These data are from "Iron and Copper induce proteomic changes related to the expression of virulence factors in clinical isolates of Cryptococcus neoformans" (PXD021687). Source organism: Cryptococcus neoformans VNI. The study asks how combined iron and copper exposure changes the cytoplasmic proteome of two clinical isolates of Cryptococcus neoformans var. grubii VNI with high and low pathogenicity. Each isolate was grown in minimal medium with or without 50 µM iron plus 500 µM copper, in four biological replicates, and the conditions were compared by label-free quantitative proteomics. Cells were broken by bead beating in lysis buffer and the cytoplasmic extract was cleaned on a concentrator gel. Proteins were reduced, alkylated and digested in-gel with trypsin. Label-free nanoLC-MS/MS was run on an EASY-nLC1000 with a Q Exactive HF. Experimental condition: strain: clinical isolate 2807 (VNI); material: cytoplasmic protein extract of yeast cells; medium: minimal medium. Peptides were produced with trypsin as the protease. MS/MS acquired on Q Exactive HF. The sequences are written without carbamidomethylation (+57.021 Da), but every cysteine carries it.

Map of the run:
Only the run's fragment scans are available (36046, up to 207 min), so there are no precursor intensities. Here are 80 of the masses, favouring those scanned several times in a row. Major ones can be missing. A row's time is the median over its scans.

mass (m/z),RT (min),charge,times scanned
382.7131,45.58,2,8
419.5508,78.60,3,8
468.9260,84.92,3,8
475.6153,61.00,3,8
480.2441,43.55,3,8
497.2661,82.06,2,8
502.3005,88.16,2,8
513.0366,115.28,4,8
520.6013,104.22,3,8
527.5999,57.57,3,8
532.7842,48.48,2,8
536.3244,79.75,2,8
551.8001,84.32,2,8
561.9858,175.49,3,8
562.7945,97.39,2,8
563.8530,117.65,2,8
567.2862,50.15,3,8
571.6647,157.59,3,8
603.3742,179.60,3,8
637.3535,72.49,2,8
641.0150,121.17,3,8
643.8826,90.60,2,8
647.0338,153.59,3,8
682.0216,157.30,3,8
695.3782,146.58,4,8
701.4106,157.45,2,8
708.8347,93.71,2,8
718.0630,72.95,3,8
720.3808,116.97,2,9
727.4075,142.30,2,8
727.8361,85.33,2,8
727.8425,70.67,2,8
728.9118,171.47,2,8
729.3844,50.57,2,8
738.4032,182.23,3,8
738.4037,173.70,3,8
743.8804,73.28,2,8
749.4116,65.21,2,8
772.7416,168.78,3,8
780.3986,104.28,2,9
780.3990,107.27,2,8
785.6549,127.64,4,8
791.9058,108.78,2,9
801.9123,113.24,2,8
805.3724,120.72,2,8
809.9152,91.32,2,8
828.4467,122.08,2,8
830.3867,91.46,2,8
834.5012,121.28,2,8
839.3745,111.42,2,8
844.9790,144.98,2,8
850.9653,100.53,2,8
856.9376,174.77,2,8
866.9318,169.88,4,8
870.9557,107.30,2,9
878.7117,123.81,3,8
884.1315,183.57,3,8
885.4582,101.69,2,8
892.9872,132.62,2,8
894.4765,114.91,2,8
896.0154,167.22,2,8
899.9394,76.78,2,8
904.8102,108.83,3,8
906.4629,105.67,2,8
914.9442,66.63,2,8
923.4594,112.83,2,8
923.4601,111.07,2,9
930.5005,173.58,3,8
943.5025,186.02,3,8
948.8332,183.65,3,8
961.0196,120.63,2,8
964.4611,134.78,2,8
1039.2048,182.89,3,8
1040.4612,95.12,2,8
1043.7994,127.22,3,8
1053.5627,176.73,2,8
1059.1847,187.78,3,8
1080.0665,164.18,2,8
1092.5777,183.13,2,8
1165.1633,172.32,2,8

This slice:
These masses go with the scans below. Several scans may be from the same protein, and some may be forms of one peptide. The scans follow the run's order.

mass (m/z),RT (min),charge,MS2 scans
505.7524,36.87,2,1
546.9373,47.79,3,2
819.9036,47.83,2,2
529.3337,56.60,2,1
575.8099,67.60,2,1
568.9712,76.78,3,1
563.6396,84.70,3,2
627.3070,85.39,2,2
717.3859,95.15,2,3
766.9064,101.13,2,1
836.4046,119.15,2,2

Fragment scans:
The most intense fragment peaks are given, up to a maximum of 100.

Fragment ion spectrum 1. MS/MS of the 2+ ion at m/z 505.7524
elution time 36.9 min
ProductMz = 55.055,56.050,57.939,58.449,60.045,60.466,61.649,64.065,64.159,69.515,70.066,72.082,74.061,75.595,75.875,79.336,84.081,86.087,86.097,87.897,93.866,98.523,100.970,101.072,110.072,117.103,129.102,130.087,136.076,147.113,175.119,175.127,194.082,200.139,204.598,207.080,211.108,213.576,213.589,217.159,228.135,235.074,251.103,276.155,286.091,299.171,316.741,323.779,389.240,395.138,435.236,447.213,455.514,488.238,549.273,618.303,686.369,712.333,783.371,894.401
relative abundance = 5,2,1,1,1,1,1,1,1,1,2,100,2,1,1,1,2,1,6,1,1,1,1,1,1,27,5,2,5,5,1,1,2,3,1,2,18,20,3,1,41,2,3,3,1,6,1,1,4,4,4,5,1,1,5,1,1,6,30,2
What each peak is: imm(V) = 72.08, b2 = 228.14, y6 = 783.37, b2-NH3 = 211.11, imm(L/I) = 86.10, b3 = 299.17, y5 = 712.33, y4 = 549.27, imm(Y) = 136.08, y1 = 147.11, y1-H2O = 129.10, y7-H2O^2 = 447.21, y3 = 389.24, int(AYC) = 395.14, a2 = 200.14, y2 = 276.16, y1-NH3 = 130.09, imm(K-NH3) = 84.08, y7-NH3 = 894.40, imm(Q) = 101.07
Assignment: VQAYCLEK
Probability: 99%
From: 4-aminobutyrate transaminase (CNAG_02852, J9VQ60)

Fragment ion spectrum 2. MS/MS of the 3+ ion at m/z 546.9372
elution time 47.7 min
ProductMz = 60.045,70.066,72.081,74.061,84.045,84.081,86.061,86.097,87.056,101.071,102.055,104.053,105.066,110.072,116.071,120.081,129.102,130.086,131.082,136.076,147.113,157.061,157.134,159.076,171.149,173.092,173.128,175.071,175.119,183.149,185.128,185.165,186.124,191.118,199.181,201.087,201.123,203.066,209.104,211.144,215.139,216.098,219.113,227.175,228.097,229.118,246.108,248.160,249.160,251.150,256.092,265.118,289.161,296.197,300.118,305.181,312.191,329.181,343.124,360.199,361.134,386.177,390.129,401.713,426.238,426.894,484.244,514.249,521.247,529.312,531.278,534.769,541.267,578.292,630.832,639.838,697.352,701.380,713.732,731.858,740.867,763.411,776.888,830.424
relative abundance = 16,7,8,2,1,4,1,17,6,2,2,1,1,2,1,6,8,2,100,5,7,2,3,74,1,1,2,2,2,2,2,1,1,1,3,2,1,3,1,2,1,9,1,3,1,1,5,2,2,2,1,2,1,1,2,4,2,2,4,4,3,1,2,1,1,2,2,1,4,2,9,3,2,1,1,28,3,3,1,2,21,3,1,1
What each peak is: a2 = 131.08, b2 = 159.08, y12^2 = 639.84, y14^2 = 740.87, imm(L/I) = 86.10, a1 = 60.05, y5 = 531.28, y1-H2O = 129.10, imm(P) = 70.07, y1 = 147.11, b3 = 246.11, y3 = 305.18, b4-H2O = 343.12, imm(K-NH3) = 84.08, b4 = 361.13, y13^2 = 697.35, int(SD) = 203.07, y10^2 = 534.77, y7 = 701.38, imm(H) = 110.07, int(PL) = 211.14, y14-H2O^2 = 731.86, y1^2 = 74.06, int(PL-CO) = 183.15, y9^2 = 484.24, precursor-NH3^3 = 541.27, int(SDP) = 300.12, y2 = 248.16, int(PLT) = 312.19, imm(E) = 102.06, int(SD-CO) = 175.07, y1-NH3 = 130.09, y4-NH3^2 = 209.10, y12-H2O^2 = 630.83, int(LT) = 215.14, y5-NH3 = 514.25, y2-NH3^2 = 116.07, imm(E-H2O) = 84.05, y8 = 830.42, int(PLTHE) = 578.29, b3-H2O = 228.10
Assignment: SASDPLTHEGLPEGTK
Probability: 99%
From: 4-aminobutyrate transaminase (CNAG_02852, J9VQ60)

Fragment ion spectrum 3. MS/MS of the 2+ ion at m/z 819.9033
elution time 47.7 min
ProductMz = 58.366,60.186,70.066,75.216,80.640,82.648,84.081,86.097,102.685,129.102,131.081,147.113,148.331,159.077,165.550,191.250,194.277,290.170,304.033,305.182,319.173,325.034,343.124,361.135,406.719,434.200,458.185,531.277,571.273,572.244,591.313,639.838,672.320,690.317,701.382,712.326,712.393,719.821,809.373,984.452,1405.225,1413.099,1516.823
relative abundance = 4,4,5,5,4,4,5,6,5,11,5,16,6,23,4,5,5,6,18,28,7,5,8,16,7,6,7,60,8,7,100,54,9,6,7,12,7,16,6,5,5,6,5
Same neutral mass as scan 2, in a different charge state and at about the same time. Shared peaks include scan 2's b2, b4, y1, y3, y5, y7 and y12^2.
What each peak is: y11^2 = 591.31, y5 = 531.28, y12^2 = 639.84, y3 = 305.18, b2 = 159.08, y1 = 147.11, b4 = 361.14, y1-H2O = 129.10, b7 = 672.32, b6 = 571.27, b4-H2O = 343.12, y7 = 701.38, b5 = 458.19, imm(L/I) = 86.10, b8 = 809.37, imm(P) = 70.07, imm(K-NH3) = 84.08, a2 = 131.08
Assignment: SASDPLTHEGLPEGTK
Probability: 99%
From: 4-aminobutyrate transaminase (CNAG_02852, J9VQ60)

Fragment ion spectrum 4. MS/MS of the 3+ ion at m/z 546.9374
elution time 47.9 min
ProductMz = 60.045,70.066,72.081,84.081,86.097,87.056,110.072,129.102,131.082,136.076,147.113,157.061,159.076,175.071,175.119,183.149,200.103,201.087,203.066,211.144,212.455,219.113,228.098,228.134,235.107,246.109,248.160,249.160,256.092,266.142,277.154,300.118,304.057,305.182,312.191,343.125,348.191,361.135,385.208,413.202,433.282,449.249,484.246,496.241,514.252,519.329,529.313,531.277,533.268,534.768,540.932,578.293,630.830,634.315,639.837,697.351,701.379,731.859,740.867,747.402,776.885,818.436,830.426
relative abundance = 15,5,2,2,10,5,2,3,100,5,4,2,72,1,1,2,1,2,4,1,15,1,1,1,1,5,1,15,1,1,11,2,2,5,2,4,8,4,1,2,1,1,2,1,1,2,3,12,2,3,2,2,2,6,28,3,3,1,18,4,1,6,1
Same precursor as scan 2 and at about the same time. Shared peaks include that scan's y5, y7, y8, y9^2, y10^2, y12^2, y13^2 and y14^2.
What each peak is: a2 = 131.08, b2 = 159.08, y12^2 = 639.84, y14^2 = 740.87, a1 = 60.05, y5 = 531.28, imm(L/I) = 86.10, b3 = 246.11, imm(P) = 70.07, y3 = 305.18, b4-H2O = 343.13, int(SD) = 203.07, y1 = 147.11, b4 = 361.14, y7 = 701.38, y10^2 = 534.77, y13^2 = 697.35, y1-H2O = 129.10, imm(K-NH3) = 84.08, int(PL-CO) = 183.15, precursor-H2O^3 = 540.93, y9^2 = 484.25, int(SDP) = 300.12, y12-H2O^2 = 630.83, imm(H) = 110.07, int(PLT) = 312.19, int(SDPL) = 413.20, int(PLTHE) = 578.29, b3-H2O = 228.10, y5^2 = 266.14, int(SD-CO) = 175.07, y2 = 248.16, y14-H2O^2 = 731.86, y8 = 830.43, int(PL) = 211.14, y5-NH3 = 514.25, int(PLTH) = 449.25
Assignment: SASDPLTHEGLPEGTK
Probability: 99%
From: 4-aminobutyrate transaminase (CNAG_02852, J9VQ60)
Apparently also in the isolation window: LYALTTQER (2+), giving y1 = 175.12, b2 = 277.15, b3 = 348.19, y4 = 533.27, y5 = 634.32, y6 = 747.40, y7 = 818.44

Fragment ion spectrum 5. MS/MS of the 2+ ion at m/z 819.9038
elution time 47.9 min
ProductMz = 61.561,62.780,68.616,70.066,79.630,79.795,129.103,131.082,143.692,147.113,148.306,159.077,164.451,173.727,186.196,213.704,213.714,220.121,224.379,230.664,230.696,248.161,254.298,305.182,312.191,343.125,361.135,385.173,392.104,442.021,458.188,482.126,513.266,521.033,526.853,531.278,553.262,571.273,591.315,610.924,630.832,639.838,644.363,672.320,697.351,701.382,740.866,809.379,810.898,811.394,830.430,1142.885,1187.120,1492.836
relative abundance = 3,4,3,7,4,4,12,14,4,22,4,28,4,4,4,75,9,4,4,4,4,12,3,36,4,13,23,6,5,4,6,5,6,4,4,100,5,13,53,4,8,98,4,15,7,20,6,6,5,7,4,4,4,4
The same precursor as scan 3 and at about the same time. The peaks in common include scan 3's b7, b8, y1, y3, y5, y7, y11^2 and y12^2.
What each peak is: y5 = 531.28, y12^2 = 639.84, y11^2 = 591.32, y3 = 305.18, b2 = 159.08, b4 = 361.14, y1 = 147.11, y7 = 701.38, b7 = 672.32, a2 = 131.08, b4-H2O = 343.13, b6 = 571.27, y1-H2O = 129.10, y2 = 248.16, y12-H2O^2 = 630.83, imm(P) = 70.07, precursor-NH3^2 = 811.39, y13^2 = 697.35, y14^2 = 740.87, b8 = 809.38, b5 = 458.19, y5-H2O = 513.27, int(PEGT) = 385.17, b6-H2O = 553.26, precursor-H2O^2 = 810.90, y6 = 644.36, y8 = 830.43, int(PLT) = 312.19
Assignment: SASDPLTHEGLPEGTK
Probability: 99%
From: 4-aminobutyrate transaminase (CNAG_02852, J9VQ60)

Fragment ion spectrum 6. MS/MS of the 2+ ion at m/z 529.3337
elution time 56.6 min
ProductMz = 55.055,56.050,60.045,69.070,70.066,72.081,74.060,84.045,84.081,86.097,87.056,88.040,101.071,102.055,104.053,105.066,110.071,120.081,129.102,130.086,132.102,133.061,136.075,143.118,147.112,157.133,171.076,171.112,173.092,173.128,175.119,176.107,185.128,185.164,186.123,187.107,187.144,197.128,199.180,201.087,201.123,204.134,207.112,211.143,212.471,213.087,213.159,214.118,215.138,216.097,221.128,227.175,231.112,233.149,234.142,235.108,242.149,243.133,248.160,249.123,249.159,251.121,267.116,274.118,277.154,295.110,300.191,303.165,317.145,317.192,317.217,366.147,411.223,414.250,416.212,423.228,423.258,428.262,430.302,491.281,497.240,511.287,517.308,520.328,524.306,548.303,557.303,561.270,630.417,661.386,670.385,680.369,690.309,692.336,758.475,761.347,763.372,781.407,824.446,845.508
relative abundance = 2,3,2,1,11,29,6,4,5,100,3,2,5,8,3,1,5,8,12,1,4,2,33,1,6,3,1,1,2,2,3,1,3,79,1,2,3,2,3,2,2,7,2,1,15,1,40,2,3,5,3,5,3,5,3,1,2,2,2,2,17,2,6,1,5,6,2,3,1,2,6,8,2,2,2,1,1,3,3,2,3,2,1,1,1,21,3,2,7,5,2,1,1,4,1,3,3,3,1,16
What each peak is: imm(L/I) = 86.10, a2 = 185.16, b2 = 213.16, imm(V) = 72.08, y8 = 845.51, y1-H2O = 129.10, y6 = 630.42, y2 = 204.13, y3 = 317.22, y1 = 147.11, imm(T) = 74.06, int(SQ) = 216.10, imm(K-NH3) = 84.08, int(IL) = 227.18, imm(Q) = 101.07, imm(Q-NH3) = 84.05, y4 = 430.30, int(IL-CO) = 199.18, int(VSQT) = 416.21, y2-NH3 = 187.11, int(TV) = 201.12, b3 = 300.19, imm(S) = 60.05, y8-H2O^2 = 414.25, b4-NH3 = 411.22, b5-H2O = 511.29, int(TV-CO) = 173.13, precursor-H2O^2 = 520.33, int(LG) = 171.11, y1-NH3 = 130.09, y2-H2O = 186.12, y8^2 = 423.26, y7 = 758.48, int(SQT) = 317.15, int(LG-CO) = 143.12
Assignment: IVSQTVILGK
Probability: 99%
From: Vacuolar membrane protein (CNAG_06459, J9VW39)

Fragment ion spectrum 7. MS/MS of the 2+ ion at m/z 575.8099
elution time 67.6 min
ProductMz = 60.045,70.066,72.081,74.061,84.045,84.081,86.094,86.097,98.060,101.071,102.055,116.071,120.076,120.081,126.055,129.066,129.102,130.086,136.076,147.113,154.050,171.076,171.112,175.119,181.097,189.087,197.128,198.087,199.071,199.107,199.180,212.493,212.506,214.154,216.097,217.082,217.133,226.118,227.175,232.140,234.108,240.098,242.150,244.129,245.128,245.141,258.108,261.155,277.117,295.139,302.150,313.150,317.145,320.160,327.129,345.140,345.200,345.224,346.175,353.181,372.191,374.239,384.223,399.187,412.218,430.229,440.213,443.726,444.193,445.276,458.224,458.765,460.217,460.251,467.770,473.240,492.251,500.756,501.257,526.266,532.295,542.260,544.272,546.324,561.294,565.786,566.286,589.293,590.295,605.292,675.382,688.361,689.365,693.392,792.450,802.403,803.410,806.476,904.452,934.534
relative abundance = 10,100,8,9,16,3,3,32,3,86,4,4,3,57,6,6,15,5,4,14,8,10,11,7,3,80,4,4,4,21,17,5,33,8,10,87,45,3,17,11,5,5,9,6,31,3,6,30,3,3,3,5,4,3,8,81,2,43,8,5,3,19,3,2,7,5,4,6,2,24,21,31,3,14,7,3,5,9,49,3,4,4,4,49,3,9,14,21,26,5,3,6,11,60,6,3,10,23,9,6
What each peak is: b2 = 217.08, imm(Q) = 101.07, b3 = 345.14, a2 = 189.09, y6 = 693.39, imm(F) = 120.08, y5 = 546.32, imm(L/I) = 86.10, y8-H2O^2 = 458.77, y2 = 261.16, y4 = 445.28, y7 = 806.48, b4 = 458.22, y3 = 374.24, imm(E-H2O) = 84.05, y1-H2O = 129.10, y1 = 147.11, a1 = 60.05, int(QL) = 242.15, imm(T) = 74.06, b3-H2O = 327.13, int(QL-CO) = 214.15, y8^2 = 467.77, y2-NH3 = 244.13, y8 = 934.53, int(EQ) = 258.11, a4 = 430.23, b5 = 605.29, y1-NH3 = 130.09, int(EQ-H2O) = 240.10, a3 = 317.15, imm(E) = 102.06, b4-H2O = 440.21, b2-H2O = 199.07, y9^2 = 532.30, int(FTA-H2O) = 302.15, y6-H2O = 675.38, int(FTA) = 320.16, imm(K-NH3) = 84.08
Assignment: SEQLFTALNK
Probability: 99%
From: 4-aminobutyrate transaminase (CNAG_02852, J9VQ60)
Apparently also in the isolation window: FPTNVEDIGR (2+), giving y1 = 175.12, y2 = 232.14, b2 = 245.13, y3 = 345.22, b3 = 346.18, b4 = 460.22, y4 = 460.25, y5 = 589.29, y6 = 688.36, y7 = 802.40

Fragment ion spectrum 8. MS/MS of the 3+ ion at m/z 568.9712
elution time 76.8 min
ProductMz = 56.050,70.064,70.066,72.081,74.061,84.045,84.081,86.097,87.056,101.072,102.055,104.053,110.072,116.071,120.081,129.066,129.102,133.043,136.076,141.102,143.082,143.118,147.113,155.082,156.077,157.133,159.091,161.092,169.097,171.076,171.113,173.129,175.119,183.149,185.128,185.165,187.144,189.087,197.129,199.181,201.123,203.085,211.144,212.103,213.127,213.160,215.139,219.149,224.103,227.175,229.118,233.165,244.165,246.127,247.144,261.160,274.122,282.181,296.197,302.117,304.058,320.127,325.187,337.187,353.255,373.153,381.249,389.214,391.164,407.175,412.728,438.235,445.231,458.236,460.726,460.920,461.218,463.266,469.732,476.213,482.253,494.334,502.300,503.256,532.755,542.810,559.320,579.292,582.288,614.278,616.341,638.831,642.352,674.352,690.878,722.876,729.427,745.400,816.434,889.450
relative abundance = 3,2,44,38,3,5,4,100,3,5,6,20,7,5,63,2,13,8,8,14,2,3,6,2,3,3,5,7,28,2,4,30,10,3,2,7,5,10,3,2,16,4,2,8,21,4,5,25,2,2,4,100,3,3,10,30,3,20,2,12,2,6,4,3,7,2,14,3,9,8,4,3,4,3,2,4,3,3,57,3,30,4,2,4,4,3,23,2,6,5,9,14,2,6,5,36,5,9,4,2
What each peak is: a2 = 233.17, imm(L/I) = 86.10, imm(F) = 120.08, imm(P) = 70.07, imm(V) = 72.08, y12^2 = 722.88, b2 = 261.16, y12^3 = 482.25, int(PA) = 169.10, int(IPA) = 282.18, imm(M) = 104.05, int(PALV) = 381.25, int(PA-CO) = 141.10, y10^2 = 638.83, y1 = 175.12, int(LV-CO) = 185.17, y11^2 = 674.35, y9^2 = 582.29, imm(E) = 102.06, y12-CH4SO^2 = 690.88, imm(E-H2O) = 84.05, int(LV) = 213.16, int(PALVI) = 494.33, y8^2 = 532.76, imm(K-NH3) = 84.08, imm(N) = 87.06, y7^2 = 476.21, int(IP-CO) = 183.15, int(AL-CO) = 157.13, y4 = 579.29, int(IP) = 211.14, y11-CH4SO^2 = 642.35, int(AL) = 185.13
Assignment: FIPALVINEEEM(+15.99)KR
Probability: 99%
From: 4-aminobutyrate transaminase (CNAG_02852, J9VQ60)
Apparently also in the isolation window: FVCLIDNVR (2+), giving b2 = 247.14, b3 = 407.18, y4 = 503.26, y5 = 616.34, y6 = 729.43, y7 = 889.45

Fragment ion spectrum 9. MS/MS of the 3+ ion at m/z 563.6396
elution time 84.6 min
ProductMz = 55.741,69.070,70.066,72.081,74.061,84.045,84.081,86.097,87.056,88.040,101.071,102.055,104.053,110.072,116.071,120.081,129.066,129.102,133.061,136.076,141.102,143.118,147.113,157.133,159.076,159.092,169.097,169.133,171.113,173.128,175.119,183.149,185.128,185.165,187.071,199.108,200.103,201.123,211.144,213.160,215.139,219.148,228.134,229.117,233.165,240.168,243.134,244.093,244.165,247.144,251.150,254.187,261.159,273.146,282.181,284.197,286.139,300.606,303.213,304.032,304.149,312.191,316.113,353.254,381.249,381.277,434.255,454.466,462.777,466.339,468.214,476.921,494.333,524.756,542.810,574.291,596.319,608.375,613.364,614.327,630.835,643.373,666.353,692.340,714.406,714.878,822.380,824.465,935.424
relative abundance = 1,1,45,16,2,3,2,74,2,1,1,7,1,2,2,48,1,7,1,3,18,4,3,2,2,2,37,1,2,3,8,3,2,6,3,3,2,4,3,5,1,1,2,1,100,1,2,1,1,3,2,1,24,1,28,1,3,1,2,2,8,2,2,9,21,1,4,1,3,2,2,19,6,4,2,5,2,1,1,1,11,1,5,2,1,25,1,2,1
Relative to scan 8, this peptide measures about 15.99 Da lighter. Recurring here: scan 8's b2 and y1. Moved by the same mass, divided by the ion's charge: scan 8's y7^2 to 468.21, y8^2 to 524.76, y9^2 to 574.29, y10^2 to 630.84, y11^2 to 666.35.
What each peak is: a2 = 233.17, imm(L/I) = 86.10, imm(F) = 120.08, imm(P) = 70.07, int(PA) = 169.10, int(IPA) = 282.18, y12^2 = 714.88, b2 = 261.16, int(PALV) = 381.25, y12^3 = 476.92, int(PA-CO) = 141.10, imm(V) = 72.08, y10^2 = 630.84, y1 = 175.12, imm(E) = 102.06, int(LV-CO) = 185.17, int(PALVI) = 494.33, y11^2 = 666.35, y9^2 = 574.29, int(LV) = 213.16, y8^2 = 524.76, y3 = 434.26, int(IP-CO) = 183.15, int(IP) = 211.14, imm(E-H2O) = 84.05, int(AL) = 185.13, y5 = 692.34, int(AL-CO) = 157.13, imm(K-NH3) = 84.08, imm(N) = 87.06, y2 = 303.21, int(IN) = 228.13, y7^2 = 468.21, int(PALVIN) = 608.38, y7 = 935.42, y4-H2O^2 = 273.15, int(ALV) = 284.20, int(NE) = 244.09, imm(M) = 104.05
Assignment: FIPALVINEEEMKR
Probability: 99%
From: 4-aminobutyrate transaminase (CNAG_02852, J9VQ60)

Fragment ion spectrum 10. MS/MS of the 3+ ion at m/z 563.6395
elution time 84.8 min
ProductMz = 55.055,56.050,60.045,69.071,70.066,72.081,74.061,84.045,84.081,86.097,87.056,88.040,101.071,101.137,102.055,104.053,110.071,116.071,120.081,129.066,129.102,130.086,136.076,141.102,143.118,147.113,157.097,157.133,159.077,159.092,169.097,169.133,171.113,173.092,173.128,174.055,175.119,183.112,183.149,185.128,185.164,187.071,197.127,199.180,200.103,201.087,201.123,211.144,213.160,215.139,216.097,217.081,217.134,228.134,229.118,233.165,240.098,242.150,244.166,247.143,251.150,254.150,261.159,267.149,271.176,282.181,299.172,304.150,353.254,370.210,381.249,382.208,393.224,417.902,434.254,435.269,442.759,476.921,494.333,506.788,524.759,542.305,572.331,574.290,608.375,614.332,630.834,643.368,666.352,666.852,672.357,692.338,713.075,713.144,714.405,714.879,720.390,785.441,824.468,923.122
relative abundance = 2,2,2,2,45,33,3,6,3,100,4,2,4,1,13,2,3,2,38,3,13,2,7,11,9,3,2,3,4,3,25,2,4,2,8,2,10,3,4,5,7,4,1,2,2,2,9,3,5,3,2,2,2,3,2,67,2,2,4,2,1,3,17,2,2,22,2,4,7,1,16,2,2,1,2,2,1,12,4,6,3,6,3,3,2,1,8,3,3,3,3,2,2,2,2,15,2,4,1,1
The same precursor as scan 9 and at about the same time. The peaks in common include that scan's y3, y5, y8^2, y9^2, y10^2, y11^2, y12^2 and y12^3.
What each peak is: imm(L/I) = 86.10, a2 = 233.17, imm(P) = 70.07, imm(F) = 120.08, imm(V) = 72.08, int(PA) = 169.10, int(IPA) = 282.18, b2 = 261.16, int(PALV) = 381.25, y12^2 = 714.88, imm(E) = 102.06, y12^3 = 476.92, int(PA-CO) = 141.10, y1 = 175.12, y10^2 = 630.83, int(LV-CO) = 185.16, imm(E-H2O) = 84.05, int(LV) = 213.16, int(AL) = 185.13, int(IP-CO) = 183.15, int(PALVI) = 494.33, imm(N) = 87.06, int(IN) = 228.13, imm(K-NH3) = 84.08, int(AL-CO) = 157.13, y11^2 M+1 = 666.85, int(IP) = 211.14, y11^2 = 666.35, y8^2 = 524.76, y9^2 = 574.29, y3 = 434.25, imm(M) = 104.05, y5 = 692.34, int(PALVIN) = 608.38
Assignment: FIPALVINEEEMKR
Probability: 99%
From: 4-aminobutyrate transaminase (CNAG_02852, J9VQ60)

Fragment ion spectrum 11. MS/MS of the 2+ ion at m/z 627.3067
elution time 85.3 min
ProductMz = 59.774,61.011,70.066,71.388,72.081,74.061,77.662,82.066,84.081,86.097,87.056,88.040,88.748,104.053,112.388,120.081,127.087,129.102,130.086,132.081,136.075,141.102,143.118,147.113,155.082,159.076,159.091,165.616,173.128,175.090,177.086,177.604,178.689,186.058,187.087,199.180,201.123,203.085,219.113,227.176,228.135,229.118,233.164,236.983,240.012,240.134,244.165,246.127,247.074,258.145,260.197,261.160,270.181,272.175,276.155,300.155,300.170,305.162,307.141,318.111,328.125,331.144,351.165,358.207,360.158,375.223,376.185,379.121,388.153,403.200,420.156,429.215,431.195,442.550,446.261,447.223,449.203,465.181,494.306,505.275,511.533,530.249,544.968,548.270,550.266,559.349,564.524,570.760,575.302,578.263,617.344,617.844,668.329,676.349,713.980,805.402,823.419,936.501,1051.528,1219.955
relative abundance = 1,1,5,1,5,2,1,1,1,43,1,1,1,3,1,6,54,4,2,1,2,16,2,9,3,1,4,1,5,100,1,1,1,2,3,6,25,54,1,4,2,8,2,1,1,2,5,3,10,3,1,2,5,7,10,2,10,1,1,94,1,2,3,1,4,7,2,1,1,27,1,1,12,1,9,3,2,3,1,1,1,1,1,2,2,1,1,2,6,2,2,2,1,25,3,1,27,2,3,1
What each peak is: a2 = 175.09, b3 = 318.11, b2 = 203.09, imm(L/I) = 86.10, y7 = 823.42, a4 = 403.20, int(DI-CO) = 201.12, y6 = 676.35, b4 = 431.20, int(MD) = 247.07, y2 = 276.16, y1 = 147.11, y4 = 446.26, int(DI) = 229.12, y3 = 375.22, y5 = 575.30, imm(F) = 120.08, imm(V) = 72.08, y1-H2O = 129.10, int(MDI) = 360.16, imm(M) = 104.05, y2-H2O = 258.15, y9 = 1051.53, int(EAV) = 300.16, int(DIF) = 376.19, int(FTEA) = 449.20, y8 = 936.50, a5 = 550.27, y1-NH3 = 130.09, int(IF) = 261.16, int(IF-CO) = 233.16, imm(T) = 74.06, b5 = 578.26, y7-H2O = 805.40, imm(K-NH3) = 84.08, imm(D) = 88.04
Assignment: AMDIFTEAVEK
Probability: 99%
From: 4-aminobutyrate transaminase (CNAG_02852, J9VQ60)

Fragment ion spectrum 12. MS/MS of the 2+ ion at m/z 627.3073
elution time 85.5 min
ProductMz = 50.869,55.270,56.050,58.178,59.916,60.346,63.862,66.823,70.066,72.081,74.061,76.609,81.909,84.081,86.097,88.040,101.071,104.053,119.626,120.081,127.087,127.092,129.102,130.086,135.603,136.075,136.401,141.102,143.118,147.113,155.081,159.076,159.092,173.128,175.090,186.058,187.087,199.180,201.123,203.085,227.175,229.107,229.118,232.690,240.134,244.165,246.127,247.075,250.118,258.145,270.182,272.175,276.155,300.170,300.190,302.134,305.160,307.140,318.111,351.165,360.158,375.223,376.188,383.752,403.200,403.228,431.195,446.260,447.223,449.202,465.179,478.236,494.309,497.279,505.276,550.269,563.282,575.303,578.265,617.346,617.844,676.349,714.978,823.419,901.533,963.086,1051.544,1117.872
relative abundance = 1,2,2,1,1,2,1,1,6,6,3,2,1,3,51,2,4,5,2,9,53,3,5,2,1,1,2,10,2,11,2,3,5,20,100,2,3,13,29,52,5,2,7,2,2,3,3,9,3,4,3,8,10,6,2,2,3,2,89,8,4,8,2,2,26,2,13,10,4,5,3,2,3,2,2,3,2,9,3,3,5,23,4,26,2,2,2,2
Same precursor as scan 11 and at about the same time. The peaks in common include scan 11's b5, y1, y2, y3, y4, y5, y6 and y7.
What each peak is: a2 = 175.09, b3 = 318.11, b2 = 203.09, imm(L/I) = 86.10, int(DI-CO) = 201.12, y7 = 823.42, a4 = 403.20, y6 = 676.35, b4 = 431.20, y1 = 147.11, y4 = 446.26, y2 = 276.16, y5 = 575.30, int(MD) = 247.08, imm(F) = 120.08, y3 = 375.22, int(DI) = 229.12, imm(V) = 72.08, imm(M) = 104.05, y1-H2O = 129.10, int(FTEA) = 449.20, y2-H2O = 258.15, int(MDI) = 360.16, b5 = 578.27, imm(K-NH3) = 84.08, imm(T) = 74.06, a5 = 550.27, int(DIF) = 376.19, int(TEA) = 302.13, imm(D) = 88.04, y1-NH3 = 130.09
Assignment: AMDIFTEAVEK
Probability: 99%
From: 4-aminobutyrate transaminase (CNAG_02852, J9VQ60)

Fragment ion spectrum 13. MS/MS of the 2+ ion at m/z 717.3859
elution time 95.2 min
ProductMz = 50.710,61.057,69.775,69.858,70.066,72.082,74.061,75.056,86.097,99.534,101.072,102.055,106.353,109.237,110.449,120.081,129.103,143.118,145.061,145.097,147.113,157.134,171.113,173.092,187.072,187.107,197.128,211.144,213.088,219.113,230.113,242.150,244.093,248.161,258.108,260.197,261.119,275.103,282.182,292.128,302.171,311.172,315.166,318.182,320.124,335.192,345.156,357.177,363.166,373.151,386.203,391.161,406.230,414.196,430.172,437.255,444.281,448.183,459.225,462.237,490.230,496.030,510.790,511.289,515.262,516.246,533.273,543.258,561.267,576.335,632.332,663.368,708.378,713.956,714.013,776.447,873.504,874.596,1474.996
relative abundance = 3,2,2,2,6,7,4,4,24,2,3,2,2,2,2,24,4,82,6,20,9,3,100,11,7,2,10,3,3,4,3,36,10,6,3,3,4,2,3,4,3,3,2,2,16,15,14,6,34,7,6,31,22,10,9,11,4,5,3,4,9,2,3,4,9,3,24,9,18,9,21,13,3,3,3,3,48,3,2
What each peak is: b2 = 171.11, a2 = 143.12, y9 = 873.50, b3 = 242.15, int(AN(+0.98)GF) = 391.16, a6 = 533.27, imm(F) = 120.08, imm(L/I) = 86.10, y4 = 406.23, y13^2 = 632.33, b6 = 561.27, int(N(+0.98)GF) = 320.12, y3 = 335.19, y7 = 663.37, y9^2 = 437.26, b5 = 414.20, int(AN(+0.98)G) = 244.09, b6-H2O = 543.26, y1 = 147.11, y6 = 576.34, int(AN(+0.98)) = 187.07, y2 = 248.16, imm(P) = 70.07, a5 = 386.20, int(SG) = 145.06, b4 = 357.18, y1-H2O = 129.10, imm(T) = 74.06, y8 = 776.45, int(PL) = 211.14, precursor-H2O^2 = 708.38, y10^2 = 510.79
Assignment: GIAN(+0.98)GFPLSGIASTK
Probability: 99%
From: 4-aminobutyrate transaminase (CNAG_02852, J9VQ60)

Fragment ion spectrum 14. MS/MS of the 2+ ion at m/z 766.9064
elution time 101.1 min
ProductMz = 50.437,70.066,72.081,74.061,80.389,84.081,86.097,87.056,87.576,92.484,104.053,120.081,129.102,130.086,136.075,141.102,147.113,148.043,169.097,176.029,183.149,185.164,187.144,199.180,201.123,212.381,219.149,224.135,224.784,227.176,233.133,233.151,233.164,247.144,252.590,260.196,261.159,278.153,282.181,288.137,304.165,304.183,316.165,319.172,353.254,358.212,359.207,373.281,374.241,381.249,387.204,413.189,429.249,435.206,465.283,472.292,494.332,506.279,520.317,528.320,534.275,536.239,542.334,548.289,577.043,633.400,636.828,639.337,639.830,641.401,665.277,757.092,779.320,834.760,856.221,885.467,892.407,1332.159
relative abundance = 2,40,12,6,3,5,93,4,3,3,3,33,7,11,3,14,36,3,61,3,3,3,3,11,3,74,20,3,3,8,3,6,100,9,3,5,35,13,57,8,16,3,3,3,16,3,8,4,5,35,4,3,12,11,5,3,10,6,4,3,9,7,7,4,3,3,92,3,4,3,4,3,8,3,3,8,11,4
Relative to scan 10, this peptide measures about 156.10 Da lighter. Recurring here: that scan's b2. Moved by the same mass, divided by the ion's charge: that scan's y3 to 278.15 (y2 here), y5 to 536.24 (y4 here), y12^2 to 636.83 (y11^2 here).
What each peak is: a2 = 233.16, imm(L/I) = 86.10, y11^2 = 636.83, int(PA) = 169.10, int(IPA) = 282.18, imm(P) = 70.07, y1 = 147.11, int(PALV) = 381.25, b2 = 261.16, imm(F) = 120.08, int(PA-CO) = 141.10, y2 = 278.15, b4 = 429.25, imm(V) = 72.08, y7 = 892.41, y1-NH3 = 130.09, int(PALVI) = 494.33, y6 = 779.32, y1-H2O = 129.10, b5 = 542.33, y4 = 536.24, imm(K-NH3) = 84.08, y5 = 665.28, imm(N) = 87.06, imm(M) = 104.05, b6 = 641.40, b3 = 358.21
Assignment: FIPALVINEEEMK
Probability: 99%
From: 4-aminobutyrate transaminase (CNAG_02852, J9VQ60)

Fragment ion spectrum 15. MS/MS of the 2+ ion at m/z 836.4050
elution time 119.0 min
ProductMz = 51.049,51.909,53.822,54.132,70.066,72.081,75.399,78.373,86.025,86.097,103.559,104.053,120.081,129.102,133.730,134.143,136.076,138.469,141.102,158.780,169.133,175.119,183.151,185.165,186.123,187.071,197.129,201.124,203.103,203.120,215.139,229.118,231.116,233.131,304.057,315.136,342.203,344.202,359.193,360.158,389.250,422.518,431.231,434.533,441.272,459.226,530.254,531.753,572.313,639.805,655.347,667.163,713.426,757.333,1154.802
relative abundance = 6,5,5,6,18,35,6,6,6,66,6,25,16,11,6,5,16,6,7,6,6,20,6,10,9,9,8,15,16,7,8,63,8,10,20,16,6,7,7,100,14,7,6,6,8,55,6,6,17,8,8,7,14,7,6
What each peak is: b3 = 360.16, imm(L/I) = 86.10, b2 = 229.12, b4 = 459.23, imm(V) = 72.08, imm(M) = 104.05, y1 = 175.12, b5 = 572.31, imm(F) = 120.08, int(TT) = 203.10, a2 = 201.12, y3 = 389.25, int(LT-H2O) = 197.13, int(MV) = 231.12, int(LT) = 215.14, b6-H2O = 655.35, int(MV-CO) = 203.12, int(LMV) = 344.20, a4 = 431.23
Assignment: DLMVLTTSCFDTIR
Probability: 90%
From: 4-aminobutyrate transaminase (CNAG_02852, J9VQ60)

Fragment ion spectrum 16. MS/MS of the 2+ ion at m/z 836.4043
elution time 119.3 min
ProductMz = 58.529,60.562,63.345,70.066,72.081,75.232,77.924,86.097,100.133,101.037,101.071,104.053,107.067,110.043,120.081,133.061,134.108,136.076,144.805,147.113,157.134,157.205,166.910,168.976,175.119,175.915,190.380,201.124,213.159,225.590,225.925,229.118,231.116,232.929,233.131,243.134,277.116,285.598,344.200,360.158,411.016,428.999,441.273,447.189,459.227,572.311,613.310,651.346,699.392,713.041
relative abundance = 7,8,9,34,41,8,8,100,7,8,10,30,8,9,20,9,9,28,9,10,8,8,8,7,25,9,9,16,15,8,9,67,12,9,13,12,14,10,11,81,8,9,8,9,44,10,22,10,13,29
Same precursor as scan 15 and at about the same time. The peaks in common include that scan's b2, b3, b4, b5 and y1.
What each peak is: imm(L/I) = 86.10, b3 = 360.16, b2 = 229.12, b4 = 459.23, imm(V) = 72.08, imm(M) = 104.05, y1 = 175.12, imm(F) = 120.08, a2 = 201.12, int(VL) = 213.16, int(MV) = 231.12, int(LMV) = 344.20, y5 = 651.35, b5 = 572.31
Assignment: DLMVLTTSCFDTIR
Probability: 90%
From: 4-aminobutyrate transaminase (CNAG_02852, J9VQ60)

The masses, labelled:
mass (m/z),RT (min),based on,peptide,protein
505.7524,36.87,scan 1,VQAYCLEK,4-aminobutyrate transaminase (J9VQ60)
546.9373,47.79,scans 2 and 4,SASDPLTHEGLPEGTK,4-aminobutyrate transaminase (J9VQ60)
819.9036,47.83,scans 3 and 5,SASDPLTHEGLPEGTK,4-aminobutyrate transaminase (J9VQ60)
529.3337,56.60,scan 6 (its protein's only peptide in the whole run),IVSQTVILGK,Vacuolar membrane protein (J9VW39) (rests on one peptide)
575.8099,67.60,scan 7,SEQLFTALNK,4-aminobutyrate transaminase (J9VQ60)
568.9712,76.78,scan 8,FIPALVINEEEM(+15.99)KR,4-aminobutyrate transaminase (J9VQ60)
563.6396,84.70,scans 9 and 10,FIPALVINEEEMKR,4-aminobutyrate transaminase (J9VQ60)
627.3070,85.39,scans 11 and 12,AMDIFTEAVEK,4-aminobutyrate transaminase (J9VQ60)
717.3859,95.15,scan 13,GIAN(+0.98)GFPLSGIASTK,4-aminobutyrate transaminase (J9VQ60)
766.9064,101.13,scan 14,FIPALVINEEEMK,4-aminobutyrate transaminase (J9VQ60)
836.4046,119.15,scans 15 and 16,DLMVLTTSCFDTIR,4-aminobutyrate transaminase (J9VQ60)

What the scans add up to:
- Scans 1, 2, 3, 4, 5, 7, 8, 9, 10, 11, 12, 13, 14, 15 and 16: 8 peptides of 4-aminobutyrate transaminase (CNAG_02852, J9VQ60). These scans cover residues 309-323, 368-377, 404-419 and 428-474 of its 479 residues.